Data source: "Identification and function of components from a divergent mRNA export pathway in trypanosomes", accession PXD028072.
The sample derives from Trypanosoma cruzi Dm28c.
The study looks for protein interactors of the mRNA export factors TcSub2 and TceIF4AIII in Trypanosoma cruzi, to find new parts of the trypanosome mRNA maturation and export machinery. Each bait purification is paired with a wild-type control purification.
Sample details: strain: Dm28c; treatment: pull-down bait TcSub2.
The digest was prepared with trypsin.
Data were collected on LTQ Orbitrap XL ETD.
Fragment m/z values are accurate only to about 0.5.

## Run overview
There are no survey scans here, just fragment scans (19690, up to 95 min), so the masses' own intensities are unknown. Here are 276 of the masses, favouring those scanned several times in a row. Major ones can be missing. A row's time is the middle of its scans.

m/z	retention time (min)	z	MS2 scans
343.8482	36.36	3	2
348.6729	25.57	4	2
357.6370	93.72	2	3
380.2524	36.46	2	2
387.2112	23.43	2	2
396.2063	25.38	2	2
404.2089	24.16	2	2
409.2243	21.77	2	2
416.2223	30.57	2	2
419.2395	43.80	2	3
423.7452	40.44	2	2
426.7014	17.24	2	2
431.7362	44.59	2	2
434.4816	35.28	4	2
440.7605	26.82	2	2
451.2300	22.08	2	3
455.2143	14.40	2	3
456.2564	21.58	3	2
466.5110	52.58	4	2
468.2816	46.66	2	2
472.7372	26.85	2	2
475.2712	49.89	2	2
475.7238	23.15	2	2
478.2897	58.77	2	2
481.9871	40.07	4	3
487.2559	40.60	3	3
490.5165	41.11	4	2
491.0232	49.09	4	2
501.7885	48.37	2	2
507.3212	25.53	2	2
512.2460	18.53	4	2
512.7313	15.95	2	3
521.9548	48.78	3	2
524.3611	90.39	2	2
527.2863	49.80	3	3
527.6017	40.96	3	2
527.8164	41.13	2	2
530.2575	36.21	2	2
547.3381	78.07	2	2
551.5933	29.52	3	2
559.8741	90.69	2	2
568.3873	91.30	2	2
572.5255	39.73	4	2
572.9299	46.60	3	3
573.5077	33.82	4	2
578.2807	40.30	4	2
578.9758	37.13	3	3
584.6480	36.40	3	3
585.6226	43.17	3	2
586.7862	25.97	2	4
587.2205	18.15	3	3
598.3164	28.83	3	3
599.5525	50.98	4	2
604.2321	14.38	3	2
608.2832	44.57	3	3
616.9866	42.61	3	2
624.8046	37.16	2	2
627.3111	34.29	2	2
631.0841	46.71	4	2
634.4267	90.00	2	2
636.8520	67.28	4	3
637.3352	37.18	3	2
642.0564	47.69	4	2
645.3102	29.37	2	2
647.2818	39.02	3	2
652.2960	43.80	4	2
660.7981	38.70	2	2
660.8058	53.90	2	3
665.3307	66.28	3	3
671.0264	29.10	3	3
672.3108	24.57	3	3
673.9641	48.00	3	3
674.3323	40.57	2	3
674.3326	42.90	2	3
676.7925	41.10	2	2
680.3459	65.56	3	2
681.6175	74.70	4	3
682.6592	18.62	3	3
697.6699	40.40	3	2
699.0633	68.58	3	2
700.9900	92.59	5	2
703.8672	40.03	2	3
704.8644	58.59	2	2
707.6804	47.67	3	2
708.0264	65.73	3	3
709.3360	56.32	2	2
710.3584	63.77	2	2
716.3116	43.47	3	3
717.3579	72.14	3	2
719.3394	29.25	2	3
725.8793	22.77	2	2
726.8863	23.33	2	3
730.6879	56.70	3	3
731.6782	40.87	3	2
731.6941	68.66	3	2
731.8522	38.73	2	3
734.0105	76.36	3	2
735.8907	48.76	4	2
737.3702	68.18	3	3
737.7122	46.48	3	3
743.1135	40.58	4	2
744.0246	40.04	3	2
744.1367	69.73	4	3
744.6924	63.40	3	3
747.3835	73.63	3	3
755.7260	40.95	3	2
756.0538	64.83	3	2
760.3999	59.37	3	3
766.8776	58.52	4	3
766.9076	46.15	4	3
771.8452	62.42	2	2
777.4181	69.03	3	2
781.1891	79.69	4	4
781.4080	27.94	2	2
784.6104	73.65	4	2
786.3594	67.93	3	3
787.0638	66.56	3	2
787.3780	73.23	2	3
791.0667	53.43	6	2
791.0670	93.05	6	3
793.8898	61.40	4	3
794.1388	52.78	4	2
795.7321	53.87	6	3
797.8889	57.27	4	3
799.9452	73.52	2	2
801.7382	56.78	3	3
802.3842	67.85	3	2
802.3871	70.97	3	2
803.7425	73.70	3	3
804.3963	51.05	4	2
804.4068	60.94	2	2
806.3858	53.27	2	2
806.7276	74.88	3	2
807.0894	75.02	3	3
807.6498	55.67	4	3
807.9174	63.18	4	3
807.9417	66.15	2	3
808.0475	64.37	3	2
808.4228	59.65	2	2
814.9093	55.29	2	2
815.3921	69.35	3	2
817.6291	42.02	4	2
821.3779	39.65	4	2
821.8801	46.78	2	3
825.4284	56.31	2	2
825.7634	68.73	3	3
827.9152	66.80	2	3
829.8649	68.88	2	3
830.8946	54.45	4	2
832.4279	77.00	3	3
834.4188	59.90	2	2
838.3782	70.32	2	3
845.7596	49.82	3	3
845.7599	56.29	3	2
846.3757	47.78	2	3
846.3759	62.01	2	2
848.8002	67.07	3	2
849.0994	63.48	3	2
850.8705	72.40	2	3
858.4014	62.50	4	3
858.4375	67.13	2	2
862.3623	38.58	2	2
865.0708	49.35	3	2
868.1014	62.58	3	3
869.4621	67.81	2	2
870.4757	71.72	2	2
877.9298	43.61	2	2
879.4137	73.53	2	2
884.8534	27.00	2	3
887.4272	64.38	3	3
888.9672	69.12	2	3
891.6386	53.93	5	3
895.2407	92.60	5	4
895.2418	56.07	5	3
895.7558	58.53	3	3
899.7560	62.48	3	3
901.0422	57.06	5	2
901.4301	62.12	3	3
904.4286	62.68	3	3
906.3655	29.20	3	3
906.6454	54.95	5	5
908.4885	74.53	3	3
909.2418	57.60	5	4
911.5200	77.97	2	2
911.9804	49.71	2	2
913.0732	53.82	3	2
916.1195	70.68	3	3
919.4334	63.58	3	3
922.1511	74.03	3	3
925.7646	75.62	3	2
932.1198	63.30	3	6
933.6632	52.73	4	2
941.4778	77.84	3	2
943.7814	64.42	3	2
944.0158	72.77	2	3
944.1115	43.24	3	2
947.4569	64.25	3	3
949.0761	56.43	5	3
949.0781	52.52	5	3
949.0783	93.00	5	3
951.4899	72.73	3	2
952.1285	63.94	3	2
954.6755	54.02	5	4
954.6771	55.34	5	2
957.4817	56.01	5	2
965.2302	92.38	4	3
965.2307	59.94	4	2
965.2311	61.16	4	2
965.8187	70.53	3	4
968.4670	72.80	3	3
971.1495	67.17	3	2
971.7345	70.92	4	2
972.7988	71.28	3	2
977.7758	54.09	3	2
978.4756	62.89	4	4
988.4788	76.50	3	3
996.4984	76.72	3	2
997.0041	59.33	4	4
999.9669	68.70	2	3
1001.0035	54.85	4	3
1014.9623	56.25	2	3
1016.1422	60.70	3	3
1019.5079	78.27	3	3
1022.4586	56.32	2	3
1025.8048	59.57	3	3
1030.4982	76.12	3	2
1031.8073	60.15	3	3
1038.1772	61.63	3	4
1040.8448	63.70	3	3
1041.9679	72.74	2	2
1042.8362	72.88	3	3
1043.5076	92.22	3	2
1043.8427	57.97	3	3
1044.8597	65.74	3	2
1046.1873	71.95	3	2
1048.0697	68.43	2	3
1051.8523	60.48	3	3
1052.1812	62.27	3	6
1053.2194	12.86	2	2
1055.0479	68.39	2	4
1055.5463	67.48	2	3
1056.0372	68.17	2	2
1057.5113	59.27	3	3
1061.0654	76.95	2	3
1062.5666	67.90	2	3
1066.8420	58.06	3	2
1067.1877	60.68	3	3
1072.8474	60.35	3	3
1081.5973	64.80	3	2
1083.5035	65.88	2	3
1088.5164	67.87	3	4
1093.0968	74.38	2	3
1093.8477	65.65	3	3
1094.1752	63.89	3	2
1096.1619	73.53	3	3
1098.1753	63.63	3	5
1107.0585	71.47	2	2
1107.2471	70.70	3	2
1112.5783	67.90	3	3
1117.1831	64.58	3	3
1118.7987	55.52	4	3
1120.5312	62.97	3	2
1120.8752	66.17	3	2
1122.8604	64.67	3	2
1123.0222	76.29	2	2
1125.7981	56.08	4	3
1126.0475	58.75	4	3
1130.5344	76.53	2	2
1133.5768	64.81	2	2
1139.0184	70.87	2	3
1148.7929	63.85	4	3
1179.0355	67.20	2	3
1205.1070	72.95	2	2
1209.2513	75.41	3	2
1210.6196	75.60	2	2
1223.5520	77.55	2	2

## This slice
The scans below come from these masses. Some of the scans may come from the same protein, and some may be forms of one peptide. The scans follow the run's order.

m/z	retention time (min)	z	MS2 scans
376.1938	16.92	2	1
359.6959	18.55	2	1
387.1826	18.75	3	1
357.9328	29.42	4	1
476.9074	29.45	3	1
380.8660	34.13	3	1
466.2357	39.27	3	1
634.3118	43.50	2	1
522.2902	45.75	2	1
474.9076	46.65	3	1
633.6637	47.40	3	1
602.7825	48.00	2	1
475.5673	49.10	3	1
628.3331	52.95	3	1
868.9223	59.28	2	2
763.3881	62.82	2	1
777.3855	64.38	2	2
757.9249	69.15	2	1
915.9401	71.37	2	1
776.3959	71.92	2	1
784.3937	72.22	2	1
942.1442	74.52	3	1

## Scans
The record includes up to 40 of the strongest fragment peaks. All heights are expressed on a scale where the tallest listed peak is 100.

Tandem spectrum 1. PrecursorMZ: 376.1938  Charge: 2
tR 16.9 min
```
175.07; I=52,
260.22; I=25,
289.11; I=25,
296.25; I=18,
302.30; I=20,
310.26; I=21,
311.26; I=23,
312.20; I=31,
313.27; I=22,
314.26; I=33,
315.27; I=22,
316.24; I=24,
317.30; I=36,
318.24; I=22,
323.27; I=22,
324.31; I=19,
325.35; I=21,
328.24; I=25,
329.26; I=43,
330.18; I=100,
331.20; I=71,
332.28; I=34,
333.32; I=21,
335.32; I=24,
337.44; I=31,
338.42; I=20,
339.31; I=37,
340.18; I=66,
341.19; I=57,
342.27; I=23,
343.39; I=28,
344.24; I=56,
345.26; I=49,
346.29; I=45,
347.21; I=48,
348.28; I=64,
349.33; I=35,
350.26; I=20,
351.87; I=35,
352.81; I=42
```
Peak assignments: no ion series assigned
Top hit: none found

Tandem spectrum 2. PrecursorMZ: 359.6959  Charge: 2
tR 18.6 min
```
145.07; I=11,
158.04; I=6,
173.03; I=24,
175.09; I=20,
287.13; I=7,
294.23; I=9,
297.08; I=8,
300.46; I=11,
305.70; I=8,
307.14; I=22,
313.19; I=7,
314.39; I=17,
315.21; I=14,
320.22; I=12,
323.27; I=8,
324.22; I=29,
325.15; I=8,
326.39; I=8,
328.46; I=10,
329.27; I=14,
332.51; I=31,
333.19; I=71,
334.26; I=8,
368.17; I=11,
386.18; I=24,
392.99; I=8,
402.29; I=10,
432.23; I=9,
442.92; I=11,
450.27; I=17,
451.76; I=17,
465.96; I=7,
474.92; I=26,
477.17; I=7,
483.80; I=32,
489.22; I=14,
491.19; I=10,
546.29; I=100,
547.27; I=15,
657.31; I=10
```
Peak assignments: 145.07 = a2+, 158.04 = y1-NH3+, 173.03 = b2+, 175.09 = y1+, 287.13 = b4+, 324.22 = y7++, 333.19 = y3+, 368.17 = b5-H2O+, 386.18 = b5+, 432.23 = y4+, 489.22 = y5+, 546.29 = y6+, 547.27 = y6+ M+1
Top hit: ATGGVGTR
Estimated confidence: firm, 99%
From: 40S ribosomal protein S14 (C3747_104g663c, A0A2V2VW15)

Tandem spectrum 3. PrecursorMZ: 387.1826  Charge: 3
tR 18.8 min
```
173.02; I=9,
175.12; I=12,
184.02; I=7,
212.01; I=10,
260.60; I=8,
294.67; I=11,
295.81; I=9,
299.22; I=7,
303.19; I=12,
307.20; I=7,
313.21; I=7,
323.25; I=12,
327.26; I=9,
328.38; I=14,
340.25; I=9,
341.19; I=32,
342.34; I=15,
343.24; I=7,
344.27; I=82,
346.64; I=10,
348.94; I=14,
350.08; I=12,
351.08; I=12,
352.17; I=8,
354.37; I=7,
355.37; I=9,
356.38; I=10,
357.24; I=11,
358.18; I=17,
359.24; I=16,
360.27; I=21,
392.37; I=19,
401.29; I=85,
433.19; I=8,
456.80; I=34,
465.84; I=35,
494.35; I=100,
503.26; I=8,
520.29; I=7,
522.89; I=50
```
Peak assignments: 173.02 = b2+, 175.12 = y1+, 303.19 = y2+, 494.35 = y9++, 503.26 = b6+
Top hit: TADSGAPEQQR
Estimated confidence: tentative, 45%
From: Uncharacterized protein (TCDM_09251, V5B5Z6), if the peptide is right

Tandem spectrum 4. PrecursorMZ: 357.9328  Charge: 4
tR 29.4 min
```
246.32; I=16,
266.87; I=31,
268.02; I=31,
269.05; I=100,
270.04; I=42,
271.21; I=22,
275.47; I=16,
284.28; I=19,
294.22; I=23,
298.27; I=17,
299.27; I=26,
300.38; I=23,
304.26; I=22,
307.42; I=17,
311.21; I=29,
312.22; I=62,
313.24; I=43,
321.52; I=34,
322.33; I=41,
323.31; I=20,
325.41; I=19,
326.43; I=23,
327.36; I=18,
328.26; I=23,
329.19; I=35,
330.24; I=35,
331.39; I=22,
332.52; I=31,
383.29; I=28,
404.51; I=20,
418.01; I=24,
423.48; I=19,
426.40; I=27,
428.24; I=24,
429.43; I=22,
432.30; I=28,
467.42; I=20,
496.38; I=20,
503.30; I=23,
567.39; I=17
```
Peak assignments: 246.32 = y2+, 383.29 = y3+, 426.40 = y8++, 467.42 = b8++, 496.38 = y4+, 567.39 = y5+
Top hit: C[+57.0215]KEC[+57.0215]GINALHVK
Estimated confidence: firm, 99%
From: 40S ribosomal protein S14 (C3747_104g663c, A0A2V2VW15)

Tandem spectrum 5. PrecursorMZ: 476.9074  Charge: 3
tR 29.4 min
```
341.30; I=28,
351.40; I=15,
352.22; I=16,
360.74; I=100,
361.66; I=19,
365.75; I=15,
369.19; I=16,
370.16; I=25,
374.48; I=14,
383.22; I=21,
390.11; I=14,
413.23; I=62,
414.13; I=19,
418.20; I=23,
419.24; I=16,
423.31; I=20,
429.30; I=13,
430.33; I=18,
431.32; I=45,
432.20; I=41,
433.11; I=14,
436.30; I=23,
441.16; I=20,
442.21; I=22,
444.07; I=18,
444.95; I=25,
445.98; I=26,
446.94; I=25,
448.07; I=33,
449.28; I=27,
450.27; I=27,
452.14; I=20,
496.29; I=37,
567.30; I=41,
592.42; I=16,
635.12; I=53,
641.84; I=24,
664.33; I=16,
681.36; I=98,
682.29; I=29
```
The same neutral mass as scan 4, at another charge and at about the same time. The peaks in common include that scan's y3+, y4+ and y5+.
Peak assignments: 341.30 = y6++, 383.22 = y3+, 390.11 = a3+, 418.20 = b3+, 496.29 = y4+, 567.30 = y5+, 592.42 = b10++, 635.12 = b5+ or y11++, 641.84 = b11++, 681.36 = y6+, 682.29 = y6+ M+1
Top hit: C[+57.0215]KEC[+57.0215]GINALHVK
Estimated confidence: firm, 99%
From: 40S ribosomal protein S14 (C3747_104g663c, A0A2V2VW15)

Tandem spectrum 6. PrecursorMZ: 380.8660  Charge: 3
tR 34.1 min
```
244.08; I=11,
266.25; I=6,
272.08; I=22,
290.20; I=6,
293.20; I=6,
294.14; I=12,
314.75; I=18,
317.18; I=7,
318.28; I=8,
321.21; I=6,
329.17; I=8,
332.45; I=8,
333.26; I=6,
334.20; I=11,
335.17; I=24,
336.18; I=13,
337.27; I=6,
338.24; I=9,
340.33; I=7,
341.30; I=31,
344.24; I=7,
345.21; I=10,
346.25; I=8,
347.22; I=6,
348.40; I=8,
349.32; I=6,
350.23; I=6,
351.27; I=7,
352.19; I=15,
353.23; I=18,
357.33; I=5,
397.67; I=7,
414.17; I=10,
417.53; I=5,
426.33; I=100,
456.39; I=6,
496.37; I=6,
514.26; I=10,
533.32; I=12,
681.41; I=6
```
Compared with scan 5, the neutral mass is about 288.12 Da lighter. Shared peaks include that scan's y4+, y6+ and y6++.
Peak assignments: 272.08 = b2-H2O+, 290.20 = b2+, 329.17 = b3-H2O+, 338.24 = y9+++, 341.30 = y6++, 426.33 = y8++, 496.37 = y4+, 681.41 = y6+
Top hit: EC[+57.0215]GINALHVK
Estimated confidence: fair, 70%
From: 40S ribosomal protein S14 (C3747_104g663c, A0A2V2VW15), if the peptide is right

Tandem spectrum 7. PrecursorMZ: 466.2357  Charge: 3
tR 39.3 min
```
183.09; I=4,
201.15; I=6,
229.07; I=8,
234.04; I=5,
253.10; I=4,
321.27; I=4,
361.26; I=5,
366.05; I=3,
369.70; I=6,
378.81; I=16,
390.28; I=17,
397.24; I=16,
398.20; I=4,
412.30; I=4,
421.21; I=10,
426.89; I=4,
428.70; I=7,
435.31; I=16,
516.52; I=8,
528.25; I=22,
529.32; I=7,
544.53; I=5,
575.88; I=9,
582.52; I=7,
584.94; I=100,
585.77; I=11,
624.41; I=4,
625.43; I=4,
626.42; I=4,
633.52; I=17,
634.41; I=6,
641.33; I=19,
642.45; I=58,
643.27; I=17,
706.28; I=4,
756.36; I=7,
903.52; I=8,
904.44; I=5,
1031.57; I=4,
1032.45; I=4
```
Peak assignments: 201.15 = a2+, 229.07 = b2+, 234.04 = y2+, 366.05 = b3+, 378.81 = y6++ or b6++, 390.28 = y9+++, 397.24 = y3+, 398.20 = y3+ M+1, 435.31 = b7++, 516.52 = y8++, 528.25 = y4+, 529.32 = y4+ M+1, 575.88 = y9-H2O++, 582.52 = b9++, 584.94 = y9++, 633.52 = y10-H2O++, 641.33 = y5+ or b5+, 642.45 = y10++, 903.52 = y7+, 904.44 = y7+ M+1, 1031.57 = y8+
Top hit: IDHKFDLMYSK
Estimated confidence: firm, 99%
From: Tubulin alpha chain (Q27352)

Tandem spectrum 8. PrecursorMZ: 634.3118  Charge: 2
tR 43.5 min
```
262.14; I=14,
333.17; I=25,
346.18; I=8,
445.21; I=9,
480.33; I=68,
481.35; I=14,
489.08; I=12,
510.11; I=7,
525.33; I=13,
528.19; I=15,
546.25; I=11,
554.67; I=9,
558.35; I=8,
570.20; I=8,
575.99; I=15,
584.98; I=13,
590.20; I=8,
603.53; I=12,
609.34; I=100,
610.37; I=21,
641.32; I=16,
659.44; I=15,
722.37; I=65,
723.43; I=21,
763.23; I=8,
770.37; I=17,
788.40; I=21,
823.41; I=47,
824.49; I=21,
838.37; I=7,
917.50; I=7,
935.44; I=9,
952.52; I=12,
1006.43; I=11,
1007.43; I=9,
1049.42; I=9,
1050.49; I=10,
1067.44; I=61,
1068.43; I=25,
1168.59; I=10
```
Peak assignments: 262.14 = y2+, 333.17 = y3+, 445.21 = b4+, 480.33 = y4+, 481.35 = y4+ M+1, 528.19 = b5-H2O+, 546.25 = b5+, 584.98 = y10++, 609.34 = y5+, 610.37 = y5+ M+1, 641.32 = b6-H2O+, 659.44 = b6+, 722.37 = y6+, 723.43 = y6+ M+1, 770.37 = b7-H2O+, 788.40 = b7+, 823.41 = y7+, 824.49 = y7+ M+1, 917.50 = b8-H2O+, 935.44 = b8+, 952.52 = y8+, 1006.43 = b9+, 1007.43 = b9+ M+1, 1050.49 = y9-NH3+, 1067.44 = y9+, 1068.43 = y9+ M+1, 1168.59 = y10+
Top hit: VTDETLEFASR
Estimated confidence: firm, 99%
From: Ubiquinone biosynthesis protein COQ4 homolog, mitochondrial (TCDM_14232, V5BI62) (or a close relative)

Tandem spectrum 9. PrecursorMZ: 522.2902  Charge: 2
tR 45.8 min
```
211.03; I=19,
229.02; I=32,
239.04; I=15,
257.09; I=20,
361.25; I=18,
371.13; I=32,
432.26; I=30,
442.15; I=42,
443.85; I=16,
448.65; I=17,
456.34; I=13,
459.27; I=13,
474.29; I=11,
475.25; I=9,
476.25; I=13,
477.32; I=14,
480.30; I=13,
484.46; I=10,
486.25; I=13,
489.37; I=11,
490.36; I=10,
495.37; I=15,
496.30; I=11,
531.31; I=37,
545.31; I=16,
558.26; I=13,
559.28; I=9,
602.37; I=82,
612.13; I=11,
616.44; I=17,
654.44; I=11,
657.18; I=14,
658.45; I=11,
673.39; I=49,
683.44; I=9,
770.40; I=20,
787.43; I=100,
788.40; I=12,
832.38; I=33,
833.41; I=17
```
Peak assignments: 229.02 = a2+, 239.04 = b2-H2O+, 257.09 = b2+, 361.25 = y3+, 371.13 = b3+, 432.26 = y4+, 442.15 = b4+, 443.85 = y9++, 531.31 = y5+, 602.37 = y6+, 612.13 = b6+, 673.39 = y7+, 683.44 = b7+, 770.40 = y8-NH3+, 787.43 = y8+, 788.40 = y8+ M+1
Top hit: [+42.0106]-DVNAAVATIK
Estimated confidence: fair, 75%
From: Tubulin alpha chain (Q27352), if the peptide is right

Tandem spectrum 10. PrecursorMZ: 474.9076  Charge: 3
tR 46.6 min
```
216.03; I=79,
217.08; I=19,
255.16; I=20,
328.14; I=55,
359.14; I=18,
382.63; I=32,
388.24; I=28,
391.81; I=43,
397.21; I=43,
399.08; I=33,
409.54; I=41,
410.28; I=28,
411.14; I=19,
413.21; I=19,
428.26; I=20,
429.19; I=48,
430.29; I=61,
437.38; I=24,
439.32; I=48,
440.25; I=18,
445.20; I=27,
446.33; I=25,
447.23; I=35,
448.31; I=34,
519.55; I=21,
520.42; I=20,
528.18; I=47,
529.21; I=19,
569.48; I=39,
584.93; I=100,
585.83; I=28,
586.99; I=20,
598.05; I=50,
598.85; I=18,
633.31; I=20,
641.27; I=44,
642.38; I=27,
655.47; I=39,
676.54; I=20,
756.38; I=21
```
Against scan 7, the neutral mass is about 26.02 Da heavier. Recurring here: that scan's y3+, y4+ and y9++. Shifted by that mass: that scan's b2+ to 255.16.
Peak assignments: 255.16 = b2+, 391.81 = b6++, 397.21 = y3+, 528.18 = y4+, 529.21 = y4+ M+1, 584.93 = y9++, 641.27 = y5+, 756.38 = y6+
Top hit: [+26.0157]-IDHKFDLMYSK
Estimated confidence: tentative, 60%
From: Tubulin alpha chain (Q27352), if the peptide is right

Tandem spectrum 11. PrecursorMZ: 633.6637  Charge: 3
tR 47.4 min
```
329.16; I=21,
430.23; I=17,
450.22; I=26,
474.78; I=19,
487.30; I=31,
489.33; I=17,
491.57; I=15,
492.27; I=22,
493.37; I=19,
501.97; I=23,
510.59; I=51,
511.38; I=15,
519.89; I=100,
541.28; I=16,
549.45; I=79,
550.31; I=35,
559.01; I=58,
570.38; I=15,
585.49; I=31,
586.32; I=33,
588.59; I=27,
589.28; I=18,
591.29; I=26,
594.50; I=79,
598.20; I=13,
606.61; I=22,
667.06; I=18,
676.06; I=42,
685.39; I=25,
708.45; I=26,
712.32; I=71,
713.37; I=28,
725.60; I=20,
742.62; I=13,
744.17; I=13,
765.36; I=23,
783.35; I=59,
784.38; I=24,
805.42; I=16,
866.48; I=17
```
Peak assignments: 450.22 = y3+, 549.45 = y4+, 550.31 = y4+ M+1, 559.01 = b11++, 585.49 = b12-H2O++, 594.50 = b12++, 667.06 = b13-H2O++, 676.06 = b13++, 712.32 = y5+, 713.37 = y5+ M+1, 725.60 = b14++, 765.36 = y6-H2O+, 783.35 = y6+, 784.38 = y6+ M+1, 805.42 = b8+
Top hit: TPVAHIADPTLAYVM[+15.9949]QR
Estimated confidence: good, 90%
From: Ubiquinone biosynthesis protein COQ4 homolog, mitochondrial (TCDM_14232, V5BI62)

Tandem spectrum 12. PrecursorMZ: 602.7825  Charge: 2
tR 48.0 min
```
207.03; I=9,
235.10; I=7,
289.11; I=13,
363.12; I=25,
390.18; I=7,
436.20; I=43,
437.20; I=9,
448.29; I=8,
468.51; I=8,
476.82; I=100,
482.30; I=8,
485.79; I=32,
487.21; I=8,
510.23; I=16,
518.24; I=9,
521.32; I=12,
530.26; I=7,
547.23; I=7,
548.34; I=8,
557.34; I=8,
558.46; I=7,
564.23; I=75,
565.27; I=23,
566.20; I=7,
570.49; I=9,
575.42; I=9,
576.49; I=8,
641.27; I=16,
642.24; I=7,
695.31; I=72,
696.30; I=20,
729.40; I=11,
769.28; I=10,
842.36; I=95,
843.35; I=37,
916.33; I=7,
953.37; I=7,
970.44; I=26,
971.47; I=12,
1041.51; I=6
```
Peak assignments: 207.03 = a2+, 235.10 = b2+, 289.11 = y2+, 363.12 = b3+, 436.20 = y3+, 437.20 = y3+ M+1, 485.79 = y7++, 510.23 = b4+, 521.32 = y8++, 547.23 = y4-NH3+, 564.23 = y4+, 565.27 = y4+ M+1, 641.27 = b5+, 642.24 = b5+ M+1, 695.31 = y5+, 696.30 = y5+ M+1, 769.28 = b6+, 842.36 = y6+, 843.35 = y6+ M+1, 916.33 = b7+, 953.37 = y7-NH3+, 970.44 = y7+, 971.47 = y7+ M+1, 1041.51 = y8+
Top hit: YAQFMQFNR
Estimated confidence: firm, 99%
From: Ubiquinone biosynthesis protein COQ4 homolog, mitochondrial (TCDM_14232, V5BI62)

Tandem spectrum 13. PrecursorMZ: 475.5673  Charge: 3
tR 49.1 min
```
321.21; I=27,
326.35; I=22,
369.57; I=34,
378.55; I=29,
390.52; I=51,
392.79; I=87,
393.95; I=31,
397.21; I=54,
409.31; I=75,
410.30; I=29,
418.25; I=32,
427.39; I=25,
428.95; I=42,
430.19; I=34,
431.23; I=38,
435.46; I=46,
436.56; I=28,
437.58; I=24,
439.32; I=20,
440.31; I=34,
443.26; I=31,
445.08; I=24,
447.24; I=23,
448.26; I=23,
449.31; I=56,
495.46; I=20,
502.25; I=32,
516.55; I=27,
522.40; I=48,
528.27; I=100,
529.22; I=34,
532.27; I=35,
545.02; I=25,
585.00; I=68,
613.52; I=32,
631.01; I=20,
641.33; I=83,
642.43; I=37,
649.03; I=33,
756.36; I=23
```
Against scan 7, this peptide measures about 27.99 Da heavier. Recurring here: that scan's y3+, y4+, y8++, y9++ and y9+++. Moved by the same mass, divided by the ion's charge: scan 7's b7++ to 449.31.
Peak assignments: 321.21 = y5++, 326.35 = b5-H2O++, 378.55 = y6++, 390.52 = y9+++, 392.79 = b6++, 397.21 = y3+, 449.31 = b7++, 516.55 = y8++, 528.27 = y4+, 529.22 = y4+ M+1, 585.00 = y9++, 631.01 = b10-H2O++, 641.33 = y5+, 756.36 = y6+
Top hit: [+27.9949]-IDHKFDLMYSK
Estimated confidence: fair, 80%
From: Tubulin alpha chain (Q27352), if the peptide is right

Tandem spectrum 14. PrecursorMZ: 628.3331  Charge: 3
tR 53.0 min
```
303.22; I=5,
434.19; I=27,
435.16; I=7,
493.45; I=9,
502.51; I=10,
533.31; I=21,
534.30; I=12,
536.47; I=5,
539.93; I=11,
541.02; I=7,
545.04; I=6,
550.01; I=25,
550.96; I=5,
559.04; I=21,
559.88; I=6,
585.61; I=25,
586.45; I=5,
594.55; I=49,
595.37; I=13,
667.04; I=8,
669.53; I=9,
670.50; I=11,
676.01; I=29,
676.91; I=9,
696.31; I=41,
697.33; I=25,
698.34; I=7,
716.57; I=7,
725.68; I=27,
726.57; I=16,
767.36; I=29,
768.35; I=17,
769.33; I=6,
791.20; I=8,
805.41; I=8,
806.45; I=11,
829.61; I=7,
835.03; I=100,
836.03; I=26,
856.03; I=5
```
Against scan 11, the neutral mass is about 15.99 Da lighter. Recurring here: that scan's b8+, b11++, b12++, b13++ and b14++. Shifted by that mass: scan 11's y3+ to 434.19, y4+ to 533.31, y5+ to 696.31, y6+ to 767.36.
Peak assignments: 303.22 = y2+, 434.19 = y3+, 435.16 = y3+ M+1, 493.45 = b10-H2O++, 502.51 = b10++, 533.31 = y4+, 539.93 = y9++, 550.01 = b11-H2O++, 559.04 = b11++, 594.55 = b12++, 667.04 = b13-H2O++, 676.01 = b13++, 696.31 = y5+, 716.57 = b14-H2O++, 725.68 = b14++, 767.36 = y6+, 768.35 = y6+ M+1, 791.20 = b15++, 805.41 = b8+
Top hit: TPVAHIADPTLAYVMQR
Estimated confidence: good, 90%
From: Ubiquinone biosynthesis protein COQ4 homolog, mitochondrial (TCDM_14232, V5BI62)

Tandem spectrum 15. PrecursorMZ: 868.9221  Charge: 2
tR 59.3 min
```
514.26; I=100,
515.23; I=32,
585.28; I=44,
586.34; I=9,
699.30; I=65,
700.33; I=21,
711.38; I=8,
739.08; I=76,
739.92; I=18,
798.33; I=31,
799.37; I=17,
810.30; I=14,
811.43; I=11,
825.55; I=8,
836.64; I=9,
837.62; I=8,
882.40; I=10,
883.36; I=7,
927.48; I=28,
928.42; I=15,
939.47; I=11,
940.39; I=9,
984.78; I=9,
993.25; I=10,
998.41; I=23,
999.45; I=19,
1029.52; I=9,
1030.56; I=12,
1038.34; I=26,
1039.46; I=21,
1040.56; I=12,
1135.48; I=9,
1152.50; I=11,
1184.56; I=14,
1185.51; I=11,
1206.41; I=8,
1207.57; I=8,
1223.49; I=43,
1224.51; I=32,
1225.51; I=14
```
Peak assignments: 514.26 = y4+, 515.23 = y4+ M+1, 585.28 = y5+, 586.34 = y5+ M+1, 699.30 = y6+, 700.33 = y6+ M+1, 711.38 = a5+, 798.33 = y7+, 799.37 = y7+ M+1, 810.30 = b6+, 927.48 = y8+, 928.42 = y8+ M+1, 939.47 = b7+, 998.41 = y9+, 1038.34 = b8+, 1039.46 = b8+ M+1, 1135.48 = b9-NH3+, 1152.50 = b9+, 1184.56 = y10+, 1185.51 = y10+ M+1, 1206.41 = b10-NH3+, 1223.49 = b10+, 1224.51 = b10+ M+1
Top hit: LYFEWAEVNAPNQR
Estimated confidence: firm, 99%
From: Ubiquinone biosynthesis protein COQ4 homolog, mitochondrial (TCDM_14232, V5BI62) (or a close relative)

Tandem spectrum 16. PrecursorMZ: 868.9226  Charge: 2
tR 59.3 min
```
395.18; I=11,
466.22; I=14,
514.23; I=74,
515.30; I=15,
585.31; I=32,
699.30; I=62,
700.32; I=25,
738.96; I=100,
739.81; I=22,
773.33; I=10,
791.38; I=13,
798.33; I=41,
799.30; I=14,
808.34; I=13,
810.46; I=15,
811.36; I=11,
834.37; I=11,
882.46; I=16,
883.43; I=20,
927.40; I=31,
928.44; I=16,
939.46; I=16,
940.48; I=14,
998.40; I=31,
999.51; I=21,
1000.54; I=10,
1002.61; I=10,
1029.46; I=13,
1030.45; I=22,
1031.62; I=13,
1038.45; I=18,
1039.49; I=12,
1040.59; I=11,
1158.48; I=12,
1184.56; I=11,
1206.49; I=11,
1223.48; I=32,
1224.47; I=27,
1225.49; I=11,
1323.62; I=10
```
The same precursor as scan 15 and at about the same time. The peaks in common include that scan's b10+, y4+, y5+, y6+, y7+, y8+, y9+ and y10+.
Peak assignments: 514.23 = y4+, 515.30 = y4+ M+1, 585.31 = y5+, 699.30 = y6+, 700.32 = y6+ M+1, 798.33 = y7+, 799.30 = y7+ M+1, 810.46 = b6+, 927.40 = y8+, 928.44 = y8+ M+1, 939.46 = b7+, 998.40 = y9+, 999.51 = y9+ M+1, 1038.45 = b8+, 1039.49 = b8+ M+1, 1184.56 = y10+, 1206.49 = b10-NH3+, 1223.48 = b10+, 1224.47 = b10+ M+1
Top hit: LYFEWAEVNAPNQR
Estimated confidence: firm, 99%
From: Ubiquinone biosynthesis protein COQ4 homolog, mitochondrial (TCDM_14232, V5BI62) (or a close relative)

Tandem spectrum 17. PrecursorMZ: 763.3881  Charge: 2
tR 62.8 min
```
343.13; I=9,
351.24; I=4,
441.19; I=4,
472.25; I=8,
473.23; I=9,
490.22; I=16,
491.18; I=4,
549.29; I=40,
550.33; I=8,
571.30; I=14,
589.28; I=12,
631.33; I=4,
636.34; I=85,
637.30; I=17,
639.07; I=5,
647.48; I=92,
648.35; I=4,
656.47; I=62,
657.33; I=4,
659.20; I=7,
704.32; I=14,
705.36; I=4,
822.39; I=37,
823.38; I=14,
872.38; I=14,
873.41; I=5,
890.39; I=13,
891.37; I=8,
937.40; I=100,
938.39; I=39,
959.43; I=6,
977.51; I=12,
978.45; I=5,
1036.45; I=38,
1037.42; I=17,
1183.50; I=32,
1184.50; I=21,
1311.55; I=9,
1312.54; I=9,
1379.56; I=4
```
Peak assignments: 343.13 = b3+, 351.24 = y3+, 472.25 = b4-H2O+, 473.23 = b4-NH3+, 490.22 = b4+, 491.18 = b4+ M+1, 549.29 = y5+, 550.33 = y5+ M+1, 571.30 = b5-H2O+, 589.28 = b5+, 636.34 = y6+, 637.30 = y6+ M+1, 647.48 = y11-H2O++, 656.47 = y11++, 704.32 = b6+, 705.36 = b6+ M+1, 822.39 = y7+, 823.38 = y7+ M+1, 872.38 = b7-H2O+, 890.39 = b7+, 891.37 = b7+ M+1, 937.40 = y8+, 938.39 = y8+ M+1, 959.43 = b8-H2O+, 977.51 = b8+, 978.45 = b8+ M+1, 1036.45 = y9+, 1037.42 = y9+ M+1, 1183.50 = y10+, 1184.50 = y10+ M+1, 1311.55 = y11+, 1379.56 = b12+
Top hit: TIQFVDWSPTGFK
Estimated confidence: firm, 99%
From: Tubulin alpha chain (Q27352)

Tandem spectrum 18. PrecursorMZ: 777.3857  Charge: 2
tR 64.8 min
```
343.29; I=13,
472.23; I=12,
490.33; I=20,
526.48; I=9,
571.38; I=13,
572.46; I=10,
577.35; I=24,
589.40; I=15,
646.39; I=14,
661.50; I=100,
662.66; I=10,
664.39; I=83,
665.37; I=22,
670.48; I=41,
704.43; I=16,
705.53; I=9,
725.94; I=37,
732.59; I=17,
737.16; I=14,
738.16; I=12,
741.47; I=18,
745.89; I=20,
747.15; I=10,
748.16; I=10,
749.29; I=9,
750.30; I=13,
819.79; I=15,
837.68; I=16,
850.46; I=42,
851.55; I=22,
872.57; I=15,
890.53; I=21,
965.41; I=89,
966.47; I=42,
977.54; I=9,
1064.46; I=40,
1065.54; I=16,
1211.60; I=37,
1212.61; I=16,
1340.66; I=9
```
Compared with scan 17, this peptide measures about 28.00 Da heavier. Recurring here: scan 17's b3+, b4+, b5+, b6+, b7+ and b8+. Shifted by that mass: scan 17's y5+ to 577.35, y6+ to 664.39, y7+ to 850.46, y8+ to 965.41, y9+ to 1064.46.
Peak assignments: 343.29 = b3+, 472.23 = b4-H2O+, 490.33 = b4+, 571.38 = b5-H2O+, 577.35 = y5+, 589.40 = b5+, 646.39 = y6-H2O+, 661.50 = y11-H2O++, 664.39 = y6+, 665.37 = y6+ M+1, 670.48 = y11++, 704.43 = b6+, 705.53 = b6+ M+1, 850.46 = y7+, 851.55 = y7+ M+1, 872.57 = b7-H2O+, 890.53 = b7+, 965.41 = y8+, 966.47 = y8+ M+1, 977.54 = b8+, 1064.46 = y9+, 1065.54 = y9+ M+1, 1211.60 = y10+, 1212.61 = y10+ M+1
Top hit: TIQFVDWSPT[+27.9949]GFK
Estimated confidence: good, 85%
From: Tubulin alpha chain (Q27352)

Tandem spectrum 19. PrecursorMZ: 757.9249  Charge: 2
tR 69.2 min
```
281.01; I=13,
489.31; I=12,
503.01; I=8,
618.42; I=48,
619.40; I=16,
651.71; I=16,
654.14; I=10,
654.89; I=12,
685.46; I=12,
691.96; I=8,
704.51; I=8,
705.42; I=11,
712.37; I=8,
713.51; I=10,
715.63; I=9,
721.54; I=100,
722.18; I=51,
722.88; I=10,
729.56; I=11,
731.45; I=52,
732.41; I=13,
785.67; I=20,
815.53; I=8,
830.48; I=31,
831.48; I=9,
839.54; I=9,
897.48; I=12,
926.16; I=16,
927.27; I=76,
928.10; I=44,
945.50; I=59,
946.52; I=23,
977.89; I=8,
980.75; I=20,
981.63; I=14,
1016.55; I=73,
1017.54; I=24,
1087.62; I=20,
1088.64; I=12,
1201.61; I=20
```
Peak assignments: 489.31 = y4+, 618.42 = y5+, 619.40 = y5+ M+1, 685.46 = b7+, 713.51 = y6-H2O+, 731.45 = y6+, 732.41 = y6+ M+1, 830.48 = y7+, 831.48 = y7+ M+1, 897.48 = b9+, 945.50 = y8+, 946.52 = y8+ M+1, 1016.55 = y9+, 1017.54 = y9+ M+1, 1087.62 = y10+, 1088.64 = y10+ M+1, 1201.61 = y11+
Top hit: LSLNAADVIEQLTK
Estimated confidence: firm, 99%
From: Glutamate--cysteine ligase (GCS, O77252)

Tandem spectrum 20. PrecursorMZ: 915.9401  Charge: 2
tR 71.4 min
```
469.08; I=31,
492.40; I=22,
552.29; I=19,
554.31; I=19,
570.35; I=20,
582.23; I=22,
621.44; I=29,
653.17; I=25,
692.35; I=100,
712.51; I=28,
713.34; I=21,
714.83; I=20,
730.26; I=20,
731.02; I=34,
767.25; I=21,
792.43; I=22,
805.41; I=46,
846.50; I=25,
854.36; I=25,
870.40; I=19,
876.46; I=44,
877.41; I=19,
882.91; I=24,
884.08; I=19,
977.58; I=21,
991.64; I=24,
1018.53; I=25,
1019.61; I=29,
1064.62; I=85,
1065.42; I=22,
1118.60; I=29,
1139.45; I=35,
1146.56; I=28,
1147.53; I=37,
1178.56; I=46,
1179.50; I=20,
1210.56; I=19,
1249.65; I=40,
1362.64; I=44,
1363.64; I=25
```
Peak assignments: 469.08 = b4+, 492.40 = y4+, 582.23 = b5+, 621.44 = y5+, 653.17 = b6+, 692.35 = y6+, 767.25 = b7+, 805.41 = y7+, 854.36 = b8+, 876.46 = y8+, 877.41 = y8+ M+1, 977.58 = y9+, 1064.62 = y10+, 1139.45 = b11+, 1178.56 = y11+, 1179.50 = y11+ M+1, 1210.56 = b12+, 1249.65 = y12+, 1362.64 = y13+, 1363.64 = y13+ M+1
Top hit: AVC[+47.9847]M[+15.9949]IANSTAIAEVFAR
Estimated confidence: good, 85%
From: Tubulin alpha chain (Q27352)

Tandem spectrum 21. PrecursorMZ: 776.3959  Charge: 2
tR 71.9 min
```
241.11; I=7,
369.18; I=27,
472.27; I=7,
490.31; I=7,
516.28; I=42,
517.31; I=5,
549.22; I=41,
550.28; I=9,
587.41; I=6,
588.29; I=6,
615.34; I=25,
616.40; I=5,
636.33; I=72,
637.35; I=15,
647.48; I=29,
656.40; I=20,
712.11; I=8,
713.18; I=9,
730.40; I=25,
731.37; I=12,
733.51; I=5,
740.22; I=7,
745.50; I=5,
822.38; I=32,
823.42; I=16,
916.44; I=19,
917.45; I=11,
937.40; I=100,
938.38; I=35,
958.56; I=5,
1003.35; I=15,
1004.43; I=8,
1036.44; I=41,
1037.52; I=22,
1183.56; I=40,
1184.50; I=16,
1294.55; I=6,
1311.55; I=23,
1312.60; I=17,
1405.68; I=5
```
Compared with scan 17, the neutral mass is about 26.02 Da heavier. The peaks in common include that scan's y5+, y6+, y7+, y8+, y9+, y10+, y11+ and y11++. Shifted by that mass: that scan's b3+ to 369.18, b4+ to 516.28, b5+ to 615.34, b6+ to 730.40, b7+ to 916.44.
Peak assignments: 241.11 = b2+, 369.18 = b3+, 516.28 = b4+, 517.31 = b4+ M+1, 549.22 = y5+, 550.28 = y5+ M+1, 587.41 = a5+, 615.34 = b5+, 616.40 = b5+ M+1, 636.33 = y6+, 637.35 = y6+ M+1, 647.48 = y11-H2O++, 656.40 = y11++, 713.18 = y12++ or b6-NH3+, 730.40 = b6+, 731.37 = b6+ M+1, 822.38 = y7+, 823.42 = y7+ M+1, 916.44 = b7+, 917.45 = b7+ M+1, 937.40 = y8+, 938.38 = y8+ M+1, 1003.35 = b8+, 1004.43 = b8+ M+1, 1036.44 = y9+, 1037.52 = y9+ M+1, 1183.56 = y10+, 1294.55 = y11-NH3+, 1311.55 = y11+, 1312.60 = y11+ M+1, 1405.68 = b12+
Top hit: [+26.0157]-TIQFVDWSPTGFK
Estimated confidence: good, 85%
From: Tubulin alpha chain (Q27352)

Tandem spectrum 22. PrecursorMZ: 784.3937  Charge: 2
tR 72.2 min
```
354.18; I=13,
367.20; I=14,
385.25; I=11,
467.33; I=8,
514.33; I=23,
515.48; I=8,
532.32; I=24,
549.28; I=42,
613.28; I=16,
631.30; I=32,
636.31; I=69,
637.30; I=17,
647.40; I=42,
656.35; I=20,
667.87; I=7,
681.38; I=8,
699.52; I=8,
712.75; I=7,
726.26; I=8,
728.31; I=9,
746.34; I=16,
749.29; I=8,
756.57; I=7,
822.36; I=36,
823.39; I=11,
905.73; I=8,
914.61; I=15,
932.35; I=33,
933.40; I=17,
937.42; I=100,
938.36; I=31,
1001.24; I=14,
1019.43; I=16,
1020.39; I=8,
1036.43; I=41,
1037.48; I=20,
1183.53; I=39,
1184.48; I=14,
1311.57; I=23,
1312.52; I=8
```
Peak assignments: 367.20 = b3-H2O+, 385.25 = b3+, 514.33 = b4-H2O+, 515.48 = b4-H2O+ M+1, 532.32 = b4+, 549.28 = y5+, 613.28 = b5-H2O+, 631.30 = b5+, 636.31 = y6+, 637.30 = y6+ M+1, 647.40 = y11-H2O++, 656.35 = y11++, 712.75 = y12++, 728.31 = b6-H2O+, 746.34 = b6+, 822.36 = y7+, 823.39 = y7+ M+1, 932.35 = b7+, 933.40 = b7+ M+1, 937.42 = y8+, 938.36 = y8+ M+1, 1019.43 = b8+, 1020.39 = b8+ M+1, 1036.43 = y9+, 1037.48 = y9+ M+1, 1183.53 = y10+, 1184.48 = y10+ M+1, 1311.57 = y11+, 1312.52 = y11+ M+1
Top hit: [+42.0106]-TIQFVDWSPTGFK
Estimated confidence: tentative, 50%
From: Tubulin alpha chain (Q27352), if the peptide is right

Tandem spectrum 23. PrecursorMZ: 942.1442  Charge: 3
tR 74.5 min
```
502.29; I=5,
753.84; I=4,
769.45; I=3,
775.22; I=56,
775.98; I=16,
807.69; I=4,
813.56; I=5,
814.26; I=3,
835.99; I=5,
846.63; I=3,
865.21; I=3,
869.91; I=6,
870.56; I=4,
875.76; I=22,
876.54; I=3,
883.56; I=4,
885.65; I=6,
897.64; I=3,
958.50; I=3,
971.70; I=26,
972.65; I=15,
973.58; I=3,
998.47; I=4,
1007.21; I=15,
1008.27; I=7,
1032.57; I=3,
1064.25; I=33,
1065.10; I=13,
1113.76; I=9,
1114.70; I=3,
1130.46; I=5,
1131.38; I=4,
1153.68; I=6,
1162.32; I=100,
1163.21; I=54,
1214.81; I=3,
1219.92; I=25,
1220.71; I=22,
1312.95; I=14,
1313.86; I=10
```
Peak assignments: 502.29 = b4+, 775.22 = y23+++, 813.56 = y24+++, 835.99 = y16++, 875.76 = y25+++, 883.56 = b8+, 885.65 = y17++, 958.50 = y8+, 971.70 = y19++, 1007.21 = y20++, 1064.25 = y21++, 1113.76 = y22++, 1130.46 = y10+, 1131.38 = y10+ M+1, 1162.32 = y23++, 1219.92 = y24++, 1312.95 = y25++
Top hit: SIWDPVNAGDVAAVGEITALTALEHM[+15.9949]K
Estimated confidence: good, 90%
From: Ubiquinone biosynthesis protein COQ4 homolog, mitochondrial (TCDM_14232, V5BI62)

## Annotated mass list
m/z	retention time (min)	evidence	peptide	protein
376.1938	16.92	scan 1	not assigned	-
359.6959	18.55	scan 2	ATGGVGTR	40S ribosomal protein S14 (A0A2V2VW15)
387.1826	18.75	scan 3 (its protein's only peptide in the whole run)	TADSGAPEQQR (only a guess)	Uncharacterized protein (V5B5Z6), if the peptide is right (rests on one peptide)
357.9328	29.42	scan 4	C[+57.0215]KEC[+57.0215]GINALHVK	40S ribosomal protein S14 (A0A2V2VW15)
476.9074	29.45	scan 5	C[+57.0215]KEC[+57.0215]GINALHVK	40S ribosomal protein S14 (A0A2V2VW15)
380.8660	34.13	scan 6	EC[+57.0215]GINALHVK (uncertain)	40S ribosomal protein S14 (A0A2V2VW15), if the peptide is right
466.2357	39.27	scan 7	IDHKFDLMYSK	Tubulin alpha chain (Q27352)
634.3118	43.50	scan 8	VTDETLEFASR	Ubiquinone biosynthesis protein COQ4 homolog, mitochondrial (V5BI62) (or a close relative)
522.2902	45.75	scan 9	[+42.0106]-DVNAAVATIK (uncertain)	Tubulin alpha chain (Q27352), if the peptide is right
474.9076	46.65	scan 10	[+26.0157]-IDHKFDLMYSK (uncertain)	Tubulin alpha chain (Q27352), if the peptide is right
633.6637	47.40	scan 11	TPVAHIADPTLAYVM[+15.9949]QR	Ubiquinone biosynthesis protein COQ4 homolog, mitochondrial (V5BI62)
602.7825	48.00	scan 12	YAQFMQFNR	Ubiquinone biosynthesis protein COQ4 homolog, mitochondrial (V5BI62)
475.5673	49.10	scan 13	[+27.9949]-IDHKFDLMYSK (uncertain)	Tubulin alpha chain (Q27352), if the peptide is right
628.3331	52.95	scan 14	TPVAHIADPTLAYVMQR	Ubiquinone biosynthesis protein COQ4 homolog, mitochondrial (V5BI62)
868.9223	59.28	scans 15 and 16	LYFEWAEVNAPNQR	Ubiquinone biosynthesis protein COQ4 homolog, mitochondrial (V5BI62) (or a close relative)
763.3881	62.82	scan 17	TIQFVDWSPTGFK	Tubulin alpha chain (Q27352)
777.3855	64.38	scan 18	TIQFVDWSPT[+27.9949]GFK	Tubulin alpha chain (Q27352)
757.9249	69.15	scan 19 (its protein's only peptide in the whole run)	LSLNAADVIEQLTK	GCS (rests on one peptide)
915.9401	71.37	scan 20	AVC[+47.9847]M[+15.9949]IANSTAIAEVFAR	Tubulin alpha chain (Q27352)
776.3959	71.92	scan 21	[+26.0157]-TIQFVDWSPTGFK	Tubulin alpha chain (Q27352)
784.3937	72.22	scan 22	[+42.0106]-TIQFVDWSPTGFK (only a guess)	Tubulin alpha chain (Q27352), if the peptide is right
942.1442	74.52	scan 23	SIWDPVNAGDVAAVGEITALTALEHM[+15.9949]K	Ubiquinone biosynthesis protein COQ4 homolog, mitochondrial (V5BI62)

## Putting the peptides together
- Scans 2, 4 and 5: 2 peptides of 40S ribosomal protein S14 (C3747_104g663c, A0A2V2VW15). These scans cover residues 78-89 and 92-99 of its 144 residues. Scan 6 may belong here too.
- Scans 7, 17, 18, 20 and 21: 3 peptides of Tubulin alpha chain (Q27352). These scans cover residues 340-352 and 374-401 of its 451 residues. Scans 9, 10, 13 and 22 may belong here too.
- Scans 8, 11, 12, 14, 15, 16 and 23: 5 peptides of Ubiquinone biosynthesis protein COQ4 homolog, mitochondrial (TCDM_14232, V5BI62). These scans cover residues 29-55, 74-84, 94-102, 109-125 and 183-196 of its 252 residues. 2 of the peptides could also come from a close relative.